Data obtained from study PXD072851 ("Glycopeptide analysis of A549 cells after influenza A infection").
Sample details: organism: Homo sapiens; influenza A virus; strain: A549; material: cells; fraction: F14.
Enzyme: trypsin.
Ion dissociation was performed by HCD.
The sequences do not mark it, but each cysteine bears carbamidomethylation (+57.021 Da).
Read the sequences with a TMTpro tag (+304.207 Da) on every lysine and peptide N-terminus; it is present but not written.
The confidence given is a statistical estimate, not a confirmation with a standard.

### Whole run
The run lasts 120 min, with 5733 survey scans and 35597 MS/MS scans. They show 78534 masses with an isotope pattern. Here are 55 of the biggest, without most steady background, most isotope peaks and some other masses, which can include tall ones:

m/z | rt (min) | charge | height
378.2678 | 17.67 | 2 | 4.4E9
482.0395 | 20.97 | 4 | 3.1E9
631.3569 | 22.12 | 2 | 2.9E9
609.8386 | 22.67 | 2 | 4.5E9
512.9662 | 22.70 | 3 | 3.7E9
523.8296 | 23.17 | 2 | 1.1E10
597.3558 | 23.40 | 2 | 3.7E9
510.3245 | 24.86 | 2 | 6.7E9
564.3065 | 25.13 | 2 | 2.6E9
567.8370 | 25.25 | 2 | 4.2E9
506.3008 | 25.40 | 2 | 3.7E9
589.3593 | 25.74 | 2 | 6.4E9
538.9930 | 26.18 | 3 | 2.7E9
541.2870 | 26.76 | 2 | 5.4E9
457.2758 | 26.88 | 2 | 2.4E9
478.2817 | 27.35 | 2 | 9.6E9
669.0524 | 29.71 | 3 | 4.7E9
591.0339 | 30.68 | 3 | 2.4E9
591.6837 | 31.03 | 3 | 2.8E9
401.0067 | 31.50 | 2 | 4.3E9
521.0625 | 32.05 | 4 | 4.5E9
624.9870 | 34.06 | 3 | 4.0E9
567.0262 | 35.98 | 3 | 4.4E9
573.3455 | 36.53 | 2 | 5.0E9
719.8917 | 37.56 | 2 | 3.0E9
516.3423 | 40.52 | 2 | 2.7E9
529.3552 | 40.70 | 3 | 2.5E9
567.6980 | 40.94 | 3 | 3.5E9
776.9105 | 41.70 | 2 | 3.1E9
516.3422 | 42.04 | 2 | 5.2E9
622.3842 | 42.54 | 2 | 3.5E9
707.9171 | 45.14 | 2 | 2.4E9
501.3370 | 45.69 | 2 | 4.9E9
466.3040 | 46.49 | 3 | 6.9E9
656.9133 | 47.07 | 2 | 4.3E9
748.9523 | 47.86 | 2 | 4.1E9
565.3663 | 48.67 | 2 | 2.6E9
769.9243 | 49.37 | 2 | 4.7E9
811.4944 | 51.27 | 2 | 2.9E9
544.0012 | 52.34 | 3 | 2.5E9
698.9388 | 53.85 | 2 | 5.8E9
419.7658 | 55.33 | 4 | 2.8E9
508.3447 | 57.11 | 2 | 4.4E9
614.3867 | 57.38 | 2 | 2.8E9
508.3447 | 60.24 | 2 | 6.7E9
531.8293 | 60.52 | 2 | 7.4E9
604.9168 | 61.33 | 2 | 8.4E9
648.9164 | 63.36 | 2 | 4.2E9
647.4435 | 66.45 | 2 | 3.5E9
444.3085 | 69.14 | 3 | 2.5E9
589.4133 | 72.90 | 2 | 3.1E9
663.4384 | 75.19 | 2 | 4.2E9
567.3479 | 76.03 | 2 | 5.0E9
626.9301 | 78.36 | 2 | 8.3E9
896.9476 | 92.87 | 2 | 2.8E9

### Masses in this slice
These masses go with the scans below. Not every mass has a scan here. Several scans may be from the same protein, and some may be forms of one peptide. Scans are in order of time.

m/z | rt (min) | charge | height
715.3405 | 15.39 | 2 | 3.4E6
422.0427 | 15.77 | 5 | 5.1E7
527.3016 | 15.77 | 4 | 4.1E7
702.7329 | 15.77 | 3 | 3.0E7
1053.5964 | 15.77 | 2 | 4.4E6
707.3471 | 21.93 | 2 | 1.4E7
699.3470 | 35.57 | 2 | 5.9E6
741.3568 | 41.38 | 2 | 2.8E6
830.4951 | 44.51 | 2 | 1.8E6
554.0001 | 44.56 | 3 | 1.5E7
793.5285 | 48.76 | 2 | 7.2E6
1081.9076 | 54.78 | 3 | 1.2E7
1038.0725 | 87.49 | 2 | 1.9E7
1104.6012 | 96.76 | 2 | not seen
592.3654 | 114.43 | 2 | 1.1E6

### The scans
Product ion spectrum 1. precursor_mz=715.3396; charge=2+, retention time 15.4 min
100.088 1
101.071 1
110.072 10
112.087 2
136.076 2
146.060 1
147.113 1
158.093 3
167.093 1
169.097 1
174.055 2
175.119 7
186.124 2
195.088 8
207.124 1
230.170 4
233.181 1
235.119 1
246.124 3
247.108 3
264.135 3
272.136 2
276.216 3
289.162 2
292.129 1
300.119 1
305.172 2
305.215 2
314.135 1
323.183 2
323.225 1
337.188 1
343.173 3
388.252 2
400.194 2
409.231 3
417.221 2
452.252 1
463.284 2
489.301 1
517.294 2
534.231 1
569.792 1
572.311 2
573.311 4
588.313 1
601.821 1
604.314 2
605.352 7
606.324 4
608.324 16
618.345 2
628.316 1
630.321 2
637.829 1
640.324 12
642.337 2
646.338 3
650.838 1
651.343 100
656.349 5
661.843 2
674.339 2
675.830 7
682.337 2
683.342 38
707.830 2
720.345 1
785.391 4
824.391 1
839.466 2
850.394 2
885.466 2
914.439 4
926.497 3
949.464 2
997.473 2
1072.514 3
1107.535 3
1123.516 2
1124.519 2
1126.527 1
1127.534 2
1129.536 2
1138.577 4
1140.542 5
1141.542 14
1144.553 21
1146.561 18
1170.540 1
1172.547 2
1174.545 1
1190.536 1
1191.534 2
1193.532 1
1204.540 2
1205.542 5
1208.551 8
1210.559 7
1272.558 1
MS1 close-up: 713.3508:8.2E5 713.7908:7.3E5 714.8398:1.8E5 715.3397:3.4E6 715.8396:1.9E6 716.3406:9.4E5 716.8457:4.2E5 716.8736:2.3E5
ID: M(ox)EEM(ox)GVQGGR, probability 0.90
Protein: Protein CASC3 (CASC3, O15234)
Marked peaks:
m/z 101.071: Q immonium
m/z 112.087: R-NH3 immonium
m/z 158.093: y(1)-NH3
m/z 175.119: y(1)
m/z 272.136: y(3)-NH3
m/z 289.162: y(3)
m/z 305.215: cleaved tag
m/z 400.194: y(4)-NH3
m/z 417.221: y(4)
m/z 452.252: b(1)
m/z 517.294: b(2)-CH4SO
m/z 573.311: y(6)
m/z 646.338: b(3)-CH4SO
m/z 656.349: y(7)-CH4SO
m/z 682.337: a(3)
m/z 683.342: precursor-CH4SO²⁺
m/z 720.345: y(7)
m/z 785.391: y(8)-CH4SO
m/z 850.394: b(5)-CH4SO
m/z 914.439: y(9)-CH4SO
m/z 949.464: b(6)-CH4SO
m/z 1123.516: b(7)-H2O
m/z 1124.519: b(7)-H2O isotope

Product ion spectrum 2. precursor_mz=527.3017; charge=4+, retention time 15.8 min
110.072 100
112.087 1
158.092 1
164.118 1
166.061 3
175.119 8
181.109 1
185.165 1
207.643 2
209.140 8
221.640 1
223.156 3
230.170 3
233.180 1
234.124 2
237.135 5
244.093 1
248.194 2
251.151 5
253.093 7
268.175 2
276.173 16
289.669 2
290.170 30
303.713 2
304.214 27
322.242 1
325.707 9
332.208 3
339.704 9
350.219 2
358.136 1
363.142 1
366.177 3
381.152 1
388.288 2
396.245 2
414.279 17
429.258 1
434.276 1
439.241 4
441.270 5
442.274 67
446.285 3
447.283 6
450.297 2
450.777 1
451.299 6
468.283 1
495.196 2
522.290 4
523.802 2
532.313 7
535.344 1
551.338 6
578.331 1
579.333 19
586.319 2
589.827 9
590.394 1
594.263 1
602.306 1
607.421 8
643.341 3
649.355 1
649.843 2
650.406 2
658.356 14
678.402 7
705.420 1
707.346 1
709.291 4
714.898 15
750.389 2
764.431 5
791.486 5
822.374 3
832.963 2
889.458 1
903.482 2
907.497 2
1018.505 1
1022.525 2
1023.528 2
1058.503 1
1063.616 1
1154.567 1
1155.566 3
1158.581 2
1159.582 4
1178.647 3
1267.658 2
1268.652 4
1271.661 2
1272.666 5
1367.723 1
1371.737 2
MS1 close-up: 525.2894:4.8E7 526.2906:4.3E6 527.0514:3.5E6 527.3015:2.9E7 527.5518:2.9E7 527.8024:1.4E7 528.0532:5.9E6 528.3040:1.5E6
ID: HHVLHDQNVDKR, probability 0.99
Protein: 2-oxoglutarate dehydrogenase complex component E1 (OGDH, Q02218)
Marked peaks:
m/z 110.072: H immonium
m/z 112.087: R-NH3 immonium
m/z 158.092: y(1)-NH3
m/z 175.119: y(1)
m/z 209.140: internal-HV-CO
m/z 221.640: b(1)²⁺
m/z 223.156: internal-LH-CO
m/z 237.135: internal-HV
m/z 244.093: internal-DQ
m/z 251.151: internal-LH
m/z 253.093: internal-HD
m/z 290.170: b(2)²⁺
m/z 304.214: y(2)²⁺
m/z 339.704: b(3)²⁺
m/z 350.219: internal-HVL
m/z 358.136: internal-DQN
m/z 366.177: internal-LHD
m/z 381.152: internal-HDQ
m/z 396.245: b(4)²⁺
m/z 414.279: a(1)
m/z 439.241: y(8)³⁺
m/z 442.274: b(1)
m/z 468.283: y(5)²⁺
m/z 495.196: internal-HDQN
m/z 522.290: b(6)²⁺
m/z 523.802: y(6)-NH3²⁺
m/z 532.313: y(6)²⁺
m/z 551.338: a(2)
m/z 579.333: b(2)
m/z 586.319: b(7)²⁺
m/z 589.827: y(7)²⁺
m/z 590.394: y(2)-NH3
m/z 607.421: y(2)
m/z 643.341: b(8)²⁺
m/z 649.355: y(8)-H2O²⁺
m/z 649.843: y(8)-NH3²⁺
m/z 650.406: a(3)
m/z 658.356: y(8)²⁺
m/z 678.402: b(3)
m/z 705.420: y(3)-NH3
m/z 714.898: y(9)²⁺
m/z 750.389: b(10)²⁺
m/z 764.431: y(10)²⁺
m/z 791.486: b(4)
m/z 832.963: y(11)²⁺
m/z 1063.616: y(6)
m/z 1178.647: y(7)
m/z 1267.658: b(8)-H2O
m/z 1268.652: b(8)-NH3
m/z 1367.723: b(9)-NH3

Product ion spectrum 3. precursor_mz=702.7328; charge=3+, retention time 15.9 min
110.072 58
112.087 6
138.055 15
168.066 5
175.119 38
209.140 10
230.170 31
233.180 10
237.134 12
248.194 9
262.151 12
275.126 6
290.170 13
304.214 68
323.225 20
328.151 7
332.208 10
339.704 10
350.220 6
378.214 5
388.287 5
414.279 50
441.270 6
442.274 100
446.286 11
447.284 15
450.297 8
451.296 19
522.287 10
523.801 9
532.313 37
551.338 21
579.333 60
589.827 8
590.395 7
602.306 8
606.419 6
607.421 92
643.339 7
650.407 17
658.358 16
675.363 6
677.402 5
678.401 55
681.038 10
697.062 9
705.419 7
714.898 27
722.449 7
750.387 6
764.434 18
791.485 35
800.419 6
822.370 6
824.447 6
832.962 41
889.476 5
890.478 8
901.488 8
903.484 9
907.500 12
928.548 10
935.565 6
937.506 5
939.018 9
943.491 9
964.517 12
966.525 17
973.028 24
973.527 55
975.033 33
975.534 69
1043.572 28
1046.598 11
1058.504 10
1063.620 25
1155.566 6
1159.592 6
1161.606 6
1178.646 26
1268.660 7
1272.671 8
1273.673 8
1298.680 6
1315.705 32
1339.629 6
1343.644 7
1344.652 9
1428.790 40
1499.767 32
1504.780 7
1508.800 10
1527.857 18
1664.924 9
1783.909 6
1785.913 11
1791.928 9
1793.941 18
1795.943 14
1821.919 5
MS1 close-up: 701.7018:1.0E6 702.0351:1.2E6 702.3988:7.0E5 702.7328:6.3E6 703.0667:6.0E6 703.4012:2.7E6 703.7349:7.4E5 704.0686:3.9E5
Same neutral mass as scan 2, at another charge and at about the same time. Shared peaks include that scan's y(6), y(6)²⁺, y(7), y(7)²⁺, y(8)²⁺, y(9)²⁺, y(10)²⁺ and y(11)²⁺.
ID: HHVLHDQNVDKR, probability 0.99
Protein: 2-oxoglutarate dehydrogenase complex component E1 (OGDH, Q02218)
Marked peaks:
m/z 110.072: H immonium
m/z 112.087: R-NH3 immonium
m/z 175.119: y(1)
m/z 209.140: internal-HV-CO
m/z 237.134: internal-HV
m/z 290.170: b(2)²⁺
m/z 304.214: y(2)²⁺
m/z 339.704: b(3)²⁺
m/z 350.220: internal-HVL
m/z 414.279: a(1)
m/z 442.274: b(1)
m/z 522.287: b(6)²⁺
m/z 523.801: y(6)-NH3²⁺
m/z 532.313: y(6)²⁺
m/z 551.338: a(2)
m/z 579.333: b(2)
m/z 589.827: y(7)²⁺
m/z 590.395: y(2)-NH3
m/z 607.421: y(2)
m/z 643.339: b(8)²⁺
m/z 650.407: a(3)
m/z 658.358: y(8)²⁺
m/z 678.401: b(3)
m/z 697.062: precursor-NH3³⁺
m/z 705.419: y(3)-NH3
m/z 714.898: y(9)²⁺
m/z 722.449: y(3)
m/z 750.387: b(10)²⁺
m/z 764.434: y(10)²⁺
m/z 791.485: b(4)
m/z 824.447: y(11)-NH3²⁺
m/z 832.962: y(11)²⁺
m/z 928.548: b(5)
m/z 935.565: y(5)
m/z 1043.572: b(6)
m/z 1046.598: y(6)-NH3
m/z 1063.620: y(6)
m/z 1178.646: y(7)
m/z 1298.680: y(8)-NH3
m/z 1315.705: y(8)
m/z 1428.790: y(9)
m/z 1499.767: b(10)
m/z 1527.857: y(10)
m/z 1664.924: y(11)

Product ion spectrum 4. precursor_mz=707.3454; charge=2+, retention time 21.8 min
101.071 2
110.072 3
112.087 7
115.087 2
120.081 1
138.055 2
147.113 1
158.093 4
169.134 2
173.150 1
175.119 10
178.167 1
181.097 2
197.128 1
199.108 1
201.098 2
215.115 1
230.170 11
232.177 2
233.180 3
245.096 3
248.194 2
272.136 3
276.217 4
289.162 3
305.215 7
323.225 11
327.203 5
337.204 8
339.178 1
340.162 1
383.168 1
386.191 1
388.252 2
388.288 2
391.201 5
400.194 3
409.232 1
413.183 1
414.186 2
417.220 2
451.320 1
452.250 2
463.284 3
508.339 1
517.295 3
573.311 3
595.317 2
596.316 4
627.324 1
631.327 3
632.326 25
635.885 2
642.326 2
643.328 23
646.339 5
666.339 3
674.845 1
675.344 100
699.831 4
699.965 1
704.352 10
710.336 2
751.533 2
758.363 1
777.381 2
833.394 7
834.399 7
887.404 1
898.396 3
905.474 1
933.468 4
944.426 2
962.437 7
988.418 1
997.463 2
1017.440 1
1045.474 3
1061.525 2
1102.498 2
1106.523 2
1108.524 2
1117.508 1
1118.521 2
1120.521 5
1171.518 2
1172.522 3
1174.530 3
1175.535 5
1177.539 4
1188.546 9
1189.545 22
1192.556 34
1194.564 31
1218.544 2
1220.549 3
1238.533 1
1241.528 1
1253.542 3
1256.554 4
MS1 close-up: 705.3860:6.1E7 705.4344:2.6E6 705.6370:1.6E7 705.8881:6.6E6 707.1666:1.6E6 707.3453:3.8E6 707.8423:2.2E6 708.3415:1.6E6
Against scan 1, this peptide measures about 15.99 Da lighter. The peaks in common include scan 1's b(1), y(1), y(3), y(4) and y(6). Shifted by that mass: that scan's y(7) to 704.352.
ID: M(ox)EEMGVQGGR, probability 0.90
Protein: Protein CASC3 (CASC3, O15234)
Marked peaks:
m/z 101.071: Q immonium
m/z 112.087: R-NH3 immonium
m/z 158.093: y(1)-NH3
m/z 175.119: y(1)
m/z 215.115: y(2)-NH3
m/z 272.136: y(3)-NH3
m/z 289.162: y(3)
m/z 305.215: cleaved tag
m/z 400.194: y(4)-NH3
m/z 417.220: y(4)
m/z 452.250: b(1)
m/z 517.295: b(2)-CH4SO
m/z 573.311: y(6)
m/z 646.339: b(3)-CH4SO
m/z 675.344: precursor-CH4SO²⁺
m/z 704.352: y(7)
m/z 710.336: b(3)
m/z 777.381: b(4)-CH4SO
m/z 833.394: y(8)
m/z 834.399: b(5)-CH4SO
m/z 898.396: b(5)
m/z 933.468: b(6)-CH4SO
m/z 944.426: y(9)-H2O
m/z 962.437: y(9)
m/z 997.463: b(6)
m/z 1061.525: b(7)-CH4SO

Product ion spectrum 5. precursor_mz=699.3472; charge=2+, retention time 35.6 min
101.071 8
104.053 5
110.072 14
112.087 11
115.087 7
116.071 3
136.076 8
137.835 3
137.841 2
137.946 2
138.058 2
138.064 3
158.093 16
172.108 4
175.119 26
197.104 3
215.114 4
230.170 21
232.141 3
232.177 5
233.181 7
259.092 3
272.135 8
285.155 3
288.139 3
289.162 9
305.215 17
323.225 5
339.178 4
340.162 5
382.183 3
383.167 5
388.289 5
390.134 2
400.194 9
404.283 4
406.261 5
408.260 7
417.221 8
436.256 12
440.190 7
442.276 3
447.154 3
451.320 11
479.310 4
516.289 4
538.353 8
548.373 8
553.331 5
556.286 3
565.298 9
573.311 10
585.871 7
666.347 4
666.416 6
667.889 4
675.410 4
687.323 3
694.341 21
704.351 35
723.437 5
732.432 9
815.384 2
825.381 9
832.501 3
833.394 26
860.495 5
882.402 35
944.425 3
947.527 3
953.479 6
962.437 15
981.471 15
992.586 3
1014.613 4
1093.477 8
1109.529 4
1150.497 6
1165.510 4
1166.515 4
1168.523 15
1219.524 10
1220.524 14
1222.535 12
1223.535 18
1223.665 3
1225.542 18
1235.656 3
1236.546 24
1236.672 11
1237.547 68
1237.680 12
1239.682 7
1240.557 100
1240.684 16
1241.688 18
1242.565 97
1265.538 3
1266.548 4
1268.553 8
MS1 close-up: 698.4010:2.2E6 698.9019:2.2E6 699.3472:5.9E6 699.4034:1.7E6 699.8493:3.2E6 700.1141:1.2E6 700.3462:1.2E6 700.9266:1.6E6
Compared with scan 4, this peptide measures about 16.00 Da lighter. Shared peaks include scan 4's y(1), y(3), y(4), y(6), y(7), y(8) and y(9). Shifted by that mass: that scan's b(1) to 436.256, b(3) to 694.341, b(5) to 882.402, b(6) to 981.471.
ID: MEEMGVQGGR, probability 0.99
Protein: Protein CASC3 (CASC3, O15234)
Marked peaks:
m/z 101.071: Q immonium
m/z 104.053: M immonium
m/z 112.087: R-NH3 immonium
m/z 158.093: y(1)-NH3
m/z 175.119: y(1)
m/z 215.114: y(2)-NH3
m/z 232.141: y(2)
m/z 272.135: y(3)-NH3
m/z 285.155: internal-GVQ
m/z 288.139: internal-MGV
m/z 289.162: y(3)
m/z 305.215: cleaved tag
m/z 390.134: internal-EEM
m/z 400.194: y(4)-NH3
m/z 408.260: a(1)
m/z 417.221: y(4)
m/z 436.256: b(1)
m/z 447.154: internal-EEMG
m/z 516.289: y(5)
m/z 556.286: y(6)-NH3
m/z 565.298: b(2)
m/z 573.311: y(6)
m/z 666.347: a(3)
m/z 687.323: y(7)-NH3
m/z 694.341: b(3)
m/z 704.351: y(7)
m/z 815.384: y(8)-H2O
m/z 825.381: b(4)
m/z 833.394: y(8)
m/z 882.402: b(5)
m/z 944.425: y(9)-H2O
m/z 953.479: a(6)
m/z 962.437: y(9)
m/z 981.471: b(6)
m/z 1109.529: b(7)

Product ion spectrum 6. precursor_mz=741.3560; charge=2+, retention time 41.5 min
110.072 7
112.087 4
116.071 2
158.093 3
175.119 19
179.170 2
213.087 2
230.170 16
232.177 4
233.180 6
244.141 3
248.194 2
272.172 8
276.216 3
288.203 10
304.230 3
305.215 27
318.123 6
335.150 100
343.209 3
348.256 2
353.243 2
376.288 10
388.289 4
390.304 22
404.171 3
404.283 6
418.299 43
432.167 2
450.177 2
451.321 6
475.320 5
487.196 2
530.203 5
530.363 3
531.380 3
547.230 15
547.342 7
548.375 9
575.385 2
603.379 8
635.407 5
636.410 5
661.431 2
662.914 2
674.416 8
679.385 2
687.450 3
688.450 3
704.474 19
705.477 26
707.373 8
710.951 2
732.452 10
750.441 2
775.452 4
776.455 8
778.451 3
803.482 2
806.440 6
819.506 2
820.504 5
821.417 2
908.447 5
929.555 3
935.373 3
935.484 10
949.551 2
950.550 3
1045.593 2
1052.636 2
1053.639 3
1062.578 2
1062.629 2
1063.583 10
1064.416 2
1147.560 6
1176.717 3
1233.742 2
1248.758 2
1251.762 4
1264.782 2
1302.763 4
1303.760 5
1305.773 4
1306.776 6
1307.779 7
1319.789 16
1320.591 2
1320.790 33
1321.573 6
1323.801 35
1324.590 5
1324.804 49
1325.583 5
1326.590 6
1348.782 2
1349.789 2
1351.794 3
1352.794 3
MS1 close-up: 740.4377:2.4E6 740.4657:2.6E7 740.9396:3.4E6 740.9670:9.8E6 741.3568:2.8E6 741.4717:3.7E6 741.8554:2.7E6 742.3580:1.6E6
ID: LECVEPN(deam)CR, probability 0.99
Protein: Large ribosomal subunit protein eL42 (RPL36A, P83881) (or a close relative)
Marked peaks:
m/z 112.087: R-NH3 immonium
m/z 158.093: y(1)-NH3
m/z 175.119: y(1)
m/z 305.215: cleaved tag
m/z 318.123: y(2)-NH3
m/z 335.150: y(2)
m/z 390.304: a(1)
m/z 418.299: b(1)
m/z 432.167: y(3)-H2O
m/z 450.177: y(3)
m/z 530.203: y(4)-NH3
m/z 547.230: y(4)
m/z 547.342: b(2)
m/z 707.373: b(3)
m/z 778.451: a(4)
m/z 806.440: b(4)
m/z 935.373: y(7)
m/z 935.484: b(5)
m/z 1064.416: y(8)
m/z 1147.560: b(7)

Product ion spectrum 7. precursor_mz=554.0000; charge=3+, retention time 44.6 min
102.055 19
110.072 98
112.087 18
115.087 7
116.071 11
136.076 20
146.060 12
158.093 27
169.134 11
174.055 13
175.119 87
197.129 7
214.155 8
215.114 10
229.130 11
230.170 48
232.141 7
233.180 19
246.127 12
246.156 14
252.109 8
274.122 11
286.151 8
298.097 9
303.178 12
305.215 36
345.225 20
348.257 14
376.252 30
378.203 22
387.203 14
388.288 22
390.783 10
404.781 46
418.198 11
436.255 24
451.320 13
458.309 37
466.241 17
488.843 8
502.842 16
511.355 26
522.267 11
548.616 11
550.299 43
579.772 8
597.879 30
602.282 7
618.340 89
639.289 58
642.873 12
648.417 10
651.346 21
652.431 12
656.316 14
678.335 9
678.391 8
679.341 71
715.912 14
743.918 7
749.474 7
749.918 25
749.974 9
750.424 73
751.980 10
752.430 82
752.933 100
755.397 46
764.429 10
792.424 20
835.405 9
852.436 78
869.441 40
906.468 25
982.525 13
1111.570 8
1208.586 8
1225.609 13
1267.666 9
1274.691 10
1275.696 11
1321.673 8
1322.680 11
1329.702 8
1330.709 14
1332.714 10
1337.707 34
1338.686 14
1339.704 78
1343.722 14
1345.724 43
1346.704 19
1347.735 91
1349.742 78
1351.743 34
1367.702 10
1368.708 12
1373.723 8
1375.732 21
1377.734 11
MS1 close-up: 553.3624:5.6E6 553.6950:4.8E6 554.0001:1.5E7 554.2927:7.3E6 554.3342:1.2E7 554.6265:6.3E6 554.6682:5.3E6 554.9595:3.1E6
ID: AKPVW(kyn)YAGR, probability 0.90
Protein: 2-oxoglutarate dehydrogenase complex component E1 (OGDH, Q02218)
Marked peaks:
m/z 112.087: R-NH3 immonium
m/z 136.076: Y immonium
m/z 158.093: y(1)-NH3
m/z 175.119: y(1)
m/z 215.114: y(2)-NH3
m/z 232.141: y(2)
m/z 286.151: y(3)-NH3
m/z 303.178: y(3)
m/z 305.215: cleaved tag
m/z 348.257: a(1)
m/z 376.252: b(1)
m/z 387.203: internal-PVW(kyn)
m/z 404.781: b(2)²⁺
m/z 466.241: y(4)
m/z 502.842: b(4)²⁺
m/z 597.879: b(5)²⁺
m/z 639.289: y(5)-NH3
m/z 642.873: y(8)²⁺
m/z 656.316: y(5)
m/z 835.405: y(7)-NH3
m/z 852.436: y(7)

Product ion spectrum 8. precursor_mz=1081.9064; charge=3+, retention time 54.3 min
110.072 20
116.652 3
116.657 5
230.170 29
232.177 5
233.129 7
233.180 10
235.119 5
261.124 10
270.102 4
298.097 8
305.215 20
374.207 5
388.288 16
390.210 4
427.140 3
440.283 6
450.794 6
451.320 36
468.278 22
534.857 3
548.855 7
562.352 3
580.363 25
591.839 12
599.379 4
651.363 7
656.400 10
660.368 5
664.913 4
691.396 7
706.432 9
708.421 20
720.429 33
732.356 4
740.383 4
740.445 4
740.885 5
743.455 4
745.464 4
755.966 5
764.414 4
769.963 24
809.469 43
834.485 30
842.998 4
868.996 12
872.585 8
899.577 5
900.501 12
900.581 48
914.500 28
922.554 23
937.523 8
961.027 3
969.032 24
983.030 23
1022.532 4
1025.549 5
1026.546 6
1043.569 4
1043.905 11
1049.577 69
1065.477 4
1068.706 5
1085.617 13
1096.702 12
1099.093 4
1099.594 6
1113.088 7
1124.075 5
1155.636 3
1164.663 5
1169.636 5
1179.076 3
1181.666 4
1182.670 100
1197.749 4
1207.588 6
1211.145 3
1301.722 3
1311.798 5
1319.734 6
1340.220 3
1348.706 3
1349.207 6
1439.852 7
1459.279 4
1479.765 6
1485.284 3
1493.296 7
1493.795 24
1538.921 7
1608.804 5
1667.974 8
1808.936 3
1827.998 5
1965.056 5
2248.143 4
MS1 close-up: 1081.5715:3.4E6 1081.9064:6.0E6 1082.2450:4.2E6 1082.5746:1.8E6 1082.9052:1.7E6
ID: unidentified

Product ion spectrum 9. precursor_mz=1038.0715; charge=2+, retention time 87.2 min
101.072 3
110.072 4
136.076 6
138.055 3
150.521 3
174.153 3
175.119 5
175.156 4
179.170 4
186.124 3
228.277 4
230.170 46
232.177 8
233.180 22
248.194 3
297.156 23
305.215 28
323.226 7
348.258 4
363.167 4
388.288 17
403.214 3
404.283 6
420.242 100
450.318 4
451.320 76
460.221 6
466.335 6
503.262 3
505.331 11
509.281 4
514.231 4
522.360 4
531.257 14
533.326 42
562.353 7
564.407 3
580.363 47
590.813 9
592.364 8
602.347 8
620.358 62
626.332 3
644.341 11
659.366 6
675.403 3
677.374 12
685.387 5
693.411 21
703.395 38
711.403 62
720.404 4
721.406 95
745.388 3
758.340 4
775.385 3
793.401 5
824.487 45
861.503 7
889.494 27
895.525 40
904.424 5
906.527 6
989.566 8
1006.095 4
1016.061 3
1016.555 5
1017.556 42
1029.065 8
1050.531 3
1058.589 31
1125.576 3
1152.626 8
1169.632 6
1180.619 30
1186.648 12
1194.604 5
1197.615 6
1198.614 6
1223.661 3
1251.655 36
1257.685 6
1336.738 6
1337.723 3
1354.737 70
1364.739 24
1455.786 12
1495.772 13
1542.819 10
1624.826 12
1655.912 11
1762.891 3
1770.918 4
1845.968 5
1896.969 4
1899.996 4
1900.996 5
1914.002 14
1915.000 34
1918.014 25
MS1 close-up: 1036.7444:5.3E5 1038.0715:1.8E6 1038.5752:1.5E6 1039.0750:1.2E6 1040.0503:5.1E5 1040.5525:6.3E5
ID: DLSTPAQYALMEK, probability 0.99
Protein: Ras-related protein Rab-34 (RAB34, Q9BZG1)
Marked peaks:
m/z 101.072: Q immonium
m/z 136.076: Y immonium
m/z 297.156: internal-PAQ
m/z 305.215: cleaved tag
m/z 363.167: internal-AQY
m/z 420.242: b(1)
m/z 451.320: y(1)
m/z 460.221: internal-PAQY
m/z 505.331: a(2)
m/z 531.257: internal-PAQYA
m/z 533.326: b(2)
m/z 562.353: y(2)-H2O
m/z 580.363: y(2)
m/z 592.364: a(3)
m/z 602.347: b(3)-H2O
m/z 620.358: b(3)
m/z 644.341: internal-PAQYAL
m/z 693.411: a(4)
m/z 703.395: b(4)-H2O
m/z 711.403: y(3)
m/z 721.406: b(4)
m/z 824.487: y(4)
m/z 861.503: a(6)
m/z 889.494: b(6)
m/z 895.525: y(5)
m/z 989.566: a(7)
m/z 1017.556: b(7)
m/z 1029.065: precursor-H2O²⁺
m/z 1058.589: y(6)
m/z 1152.626: a(8)
m/z 1180.619: b(8)
m/z 1186.648: y(7)
m/z 1223.661: a(9)
m/z 1251.655: b(9)
m/z 1257.685: y(8)
m/z 1336.738: y(9)-H2O
m/z 1337.723: y(9)-NH3
m/z 1354.737: y(9)
m/z 1364.739: b(10)
m/z 1455.786: y(10)
m/z 1495.772: b(11)
m/z 1542.819: y(11)
m/z 1624.826: b(12)
m/z 1655.912: y(12)

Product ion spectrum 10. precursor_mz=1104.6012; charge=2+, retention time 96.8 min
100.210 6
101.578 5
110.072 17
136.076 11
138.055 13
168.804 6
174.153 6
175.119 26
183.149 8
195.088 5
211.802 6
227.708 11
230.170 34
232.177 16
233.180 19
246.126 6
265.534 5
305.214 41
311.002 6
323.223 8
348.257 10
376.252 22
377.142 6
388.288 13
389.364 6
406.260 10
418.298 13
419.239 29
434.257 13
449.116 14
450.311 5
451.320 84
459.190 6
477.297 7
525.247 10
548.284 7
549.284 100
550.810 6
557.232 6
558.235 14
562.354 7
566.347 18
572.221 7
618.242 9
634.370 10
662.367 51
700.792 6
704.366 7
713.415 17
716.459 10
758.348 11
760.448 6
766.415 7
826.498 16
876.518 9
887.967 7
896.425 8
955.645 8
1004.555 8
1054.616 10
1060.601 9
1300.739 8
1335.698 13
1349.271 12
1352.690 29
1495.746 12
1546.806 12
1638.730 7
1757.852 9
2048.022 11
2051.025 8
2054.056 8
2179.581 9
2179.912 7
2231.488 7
ID: EDLPNSSTSFLFDK, probability 0.90
Protein: Neurobeachin (NBEA, Q8NFP9)
Marked peaks:
m/z 305.214: cleaved tag
m/z 406.260: a(1)
m/z 434.257: b(1)
m/z 451.320: y(1)
m/z 549.284: b(2)
m/z 566.347: y(2)
m/z 634.370: a(3)
m/z 662.367: b(3)
m/z 713.415: y(3)
m/z 826.498: y(4)
m/z 887.967: y(13)²⁺
m/z 1060.601: y(6)
m/z 1546.806: y(11)
m/z 1757.852: b(13)

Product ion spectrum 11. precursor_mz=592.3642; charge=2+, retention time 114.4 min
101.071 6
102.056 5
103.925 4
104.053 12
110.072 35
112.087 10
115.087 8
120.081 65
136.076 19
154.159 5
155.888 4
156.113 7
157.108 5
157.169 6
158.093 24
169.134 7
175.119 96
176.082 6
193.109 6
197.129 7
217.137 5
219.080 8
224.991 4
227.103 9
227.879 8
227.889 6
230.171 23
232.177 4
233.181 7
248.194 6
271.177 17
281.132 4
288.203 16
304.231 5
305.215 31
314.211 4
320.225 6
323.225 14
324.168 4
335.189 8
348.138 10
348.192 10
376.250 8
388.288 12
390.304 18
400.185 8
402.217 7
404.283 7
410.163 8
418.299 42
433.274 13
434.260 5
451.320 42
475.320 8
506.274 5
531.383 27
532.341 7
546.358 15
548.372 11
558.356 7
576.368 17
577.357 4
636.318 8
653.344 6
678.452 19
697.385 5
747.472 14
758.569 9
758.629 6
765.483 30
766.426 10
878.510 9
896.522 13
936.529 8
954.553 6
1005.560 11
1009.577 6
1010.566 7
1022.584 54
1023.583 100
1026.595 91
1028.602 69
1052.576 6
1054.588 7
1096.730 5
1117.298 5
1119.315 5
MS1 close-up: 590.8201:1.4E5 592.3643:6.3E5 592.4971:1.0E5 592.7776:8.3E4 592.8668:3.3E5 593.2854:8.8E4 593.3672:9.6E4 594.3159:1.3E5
ID: LLFSMLR, probability 0.99
Protein: Neurobeachin (NBEA, Q8NFP9)
Marked peaks:
m/z 104.053: M immonium
m/z 112.087: R-NH3 immonium
m/z 120.081: F immonium
m/z 157.108: y(1)-H2O
m/z 158.093: y(1)-NH3
m/z 175.119: y(1)
m/z 271.177: y(2)-NH3
m/z 288.203: y(2)
m/z 305.215: cleaved tag
m/z 348.192: internal-LFS
m/z 390.304: a(1)
m/z 402.217: y(3)-NH3
m/z 418.299: b(1)
m/z 506.274: y(4)
m/z 531.383: b(2)
m/z 636.318: y(5)-NH3
m/z 653.344: y(5)
m/z 678.452: b(3)
m/z 747.472: b(4)-H2O
m/z 765.483: b(4)
m/z 766.426: y(6)
m/z 878.510: b(5)-H2O
m/z 896.522: b(5)

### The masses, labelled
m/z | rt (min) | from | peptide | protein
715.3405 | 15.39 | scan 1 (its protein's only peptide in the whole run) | M(ox)EEM(ox)GVQGGR | CASC3 (rests on one peptide)
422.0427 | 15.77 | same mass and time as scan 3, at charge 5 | HHVLHDQNVDKR | OGDH
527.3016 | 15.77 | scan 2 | HHVLHDQNVDKR | OGDH
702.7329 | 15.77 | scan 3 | HHVLHDQNVDKR | OGDH
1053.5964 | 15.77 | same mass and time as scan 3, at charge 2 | HHVLHDQNVDKR | OGDH
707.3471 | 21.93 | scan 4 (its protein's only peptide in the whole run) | M(ox)EEMGVQGGR | CASC3 (rests on one peptide)
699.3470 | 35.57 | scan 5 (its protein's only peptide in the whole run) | MEEMGVQGGR | CASC3 (rests on one peptide)
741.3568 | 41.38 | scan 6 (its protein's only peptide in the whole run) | LECVEPN(deam)CR | RPL36A (or a close relative) (rests on one peptide)
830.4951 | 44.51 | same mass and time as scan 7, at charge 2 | AKPVW(kyn)YAGR | OGDH
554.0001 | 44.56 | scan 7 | AKPVW(kyn)YAGR | OGDH
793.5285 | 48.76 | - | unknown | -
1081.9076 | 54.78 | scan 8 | unknown | -
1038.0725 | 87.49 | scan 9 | DLSTPAQYALMEK | RAB34
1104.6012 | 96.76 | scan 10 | EDLPNSSTSFLFDK | NBEA
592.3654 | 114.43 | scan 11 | LLFSMLR | NBEA

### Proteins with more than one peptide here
- Scans 2, 3 and 7: 2 peptides of 2-oxoglutarate dehydrogenase complex component E1 (OGDH, Q02218). These scans cover residues 687-698 and 980-988 of its 1023 residues.
- Scans 10 and 11: 2 peptides of Neurobeachin (NBEA, Q8NFP9). These scans cover residues 197-203 and 1137-1150 of its 2946 residues.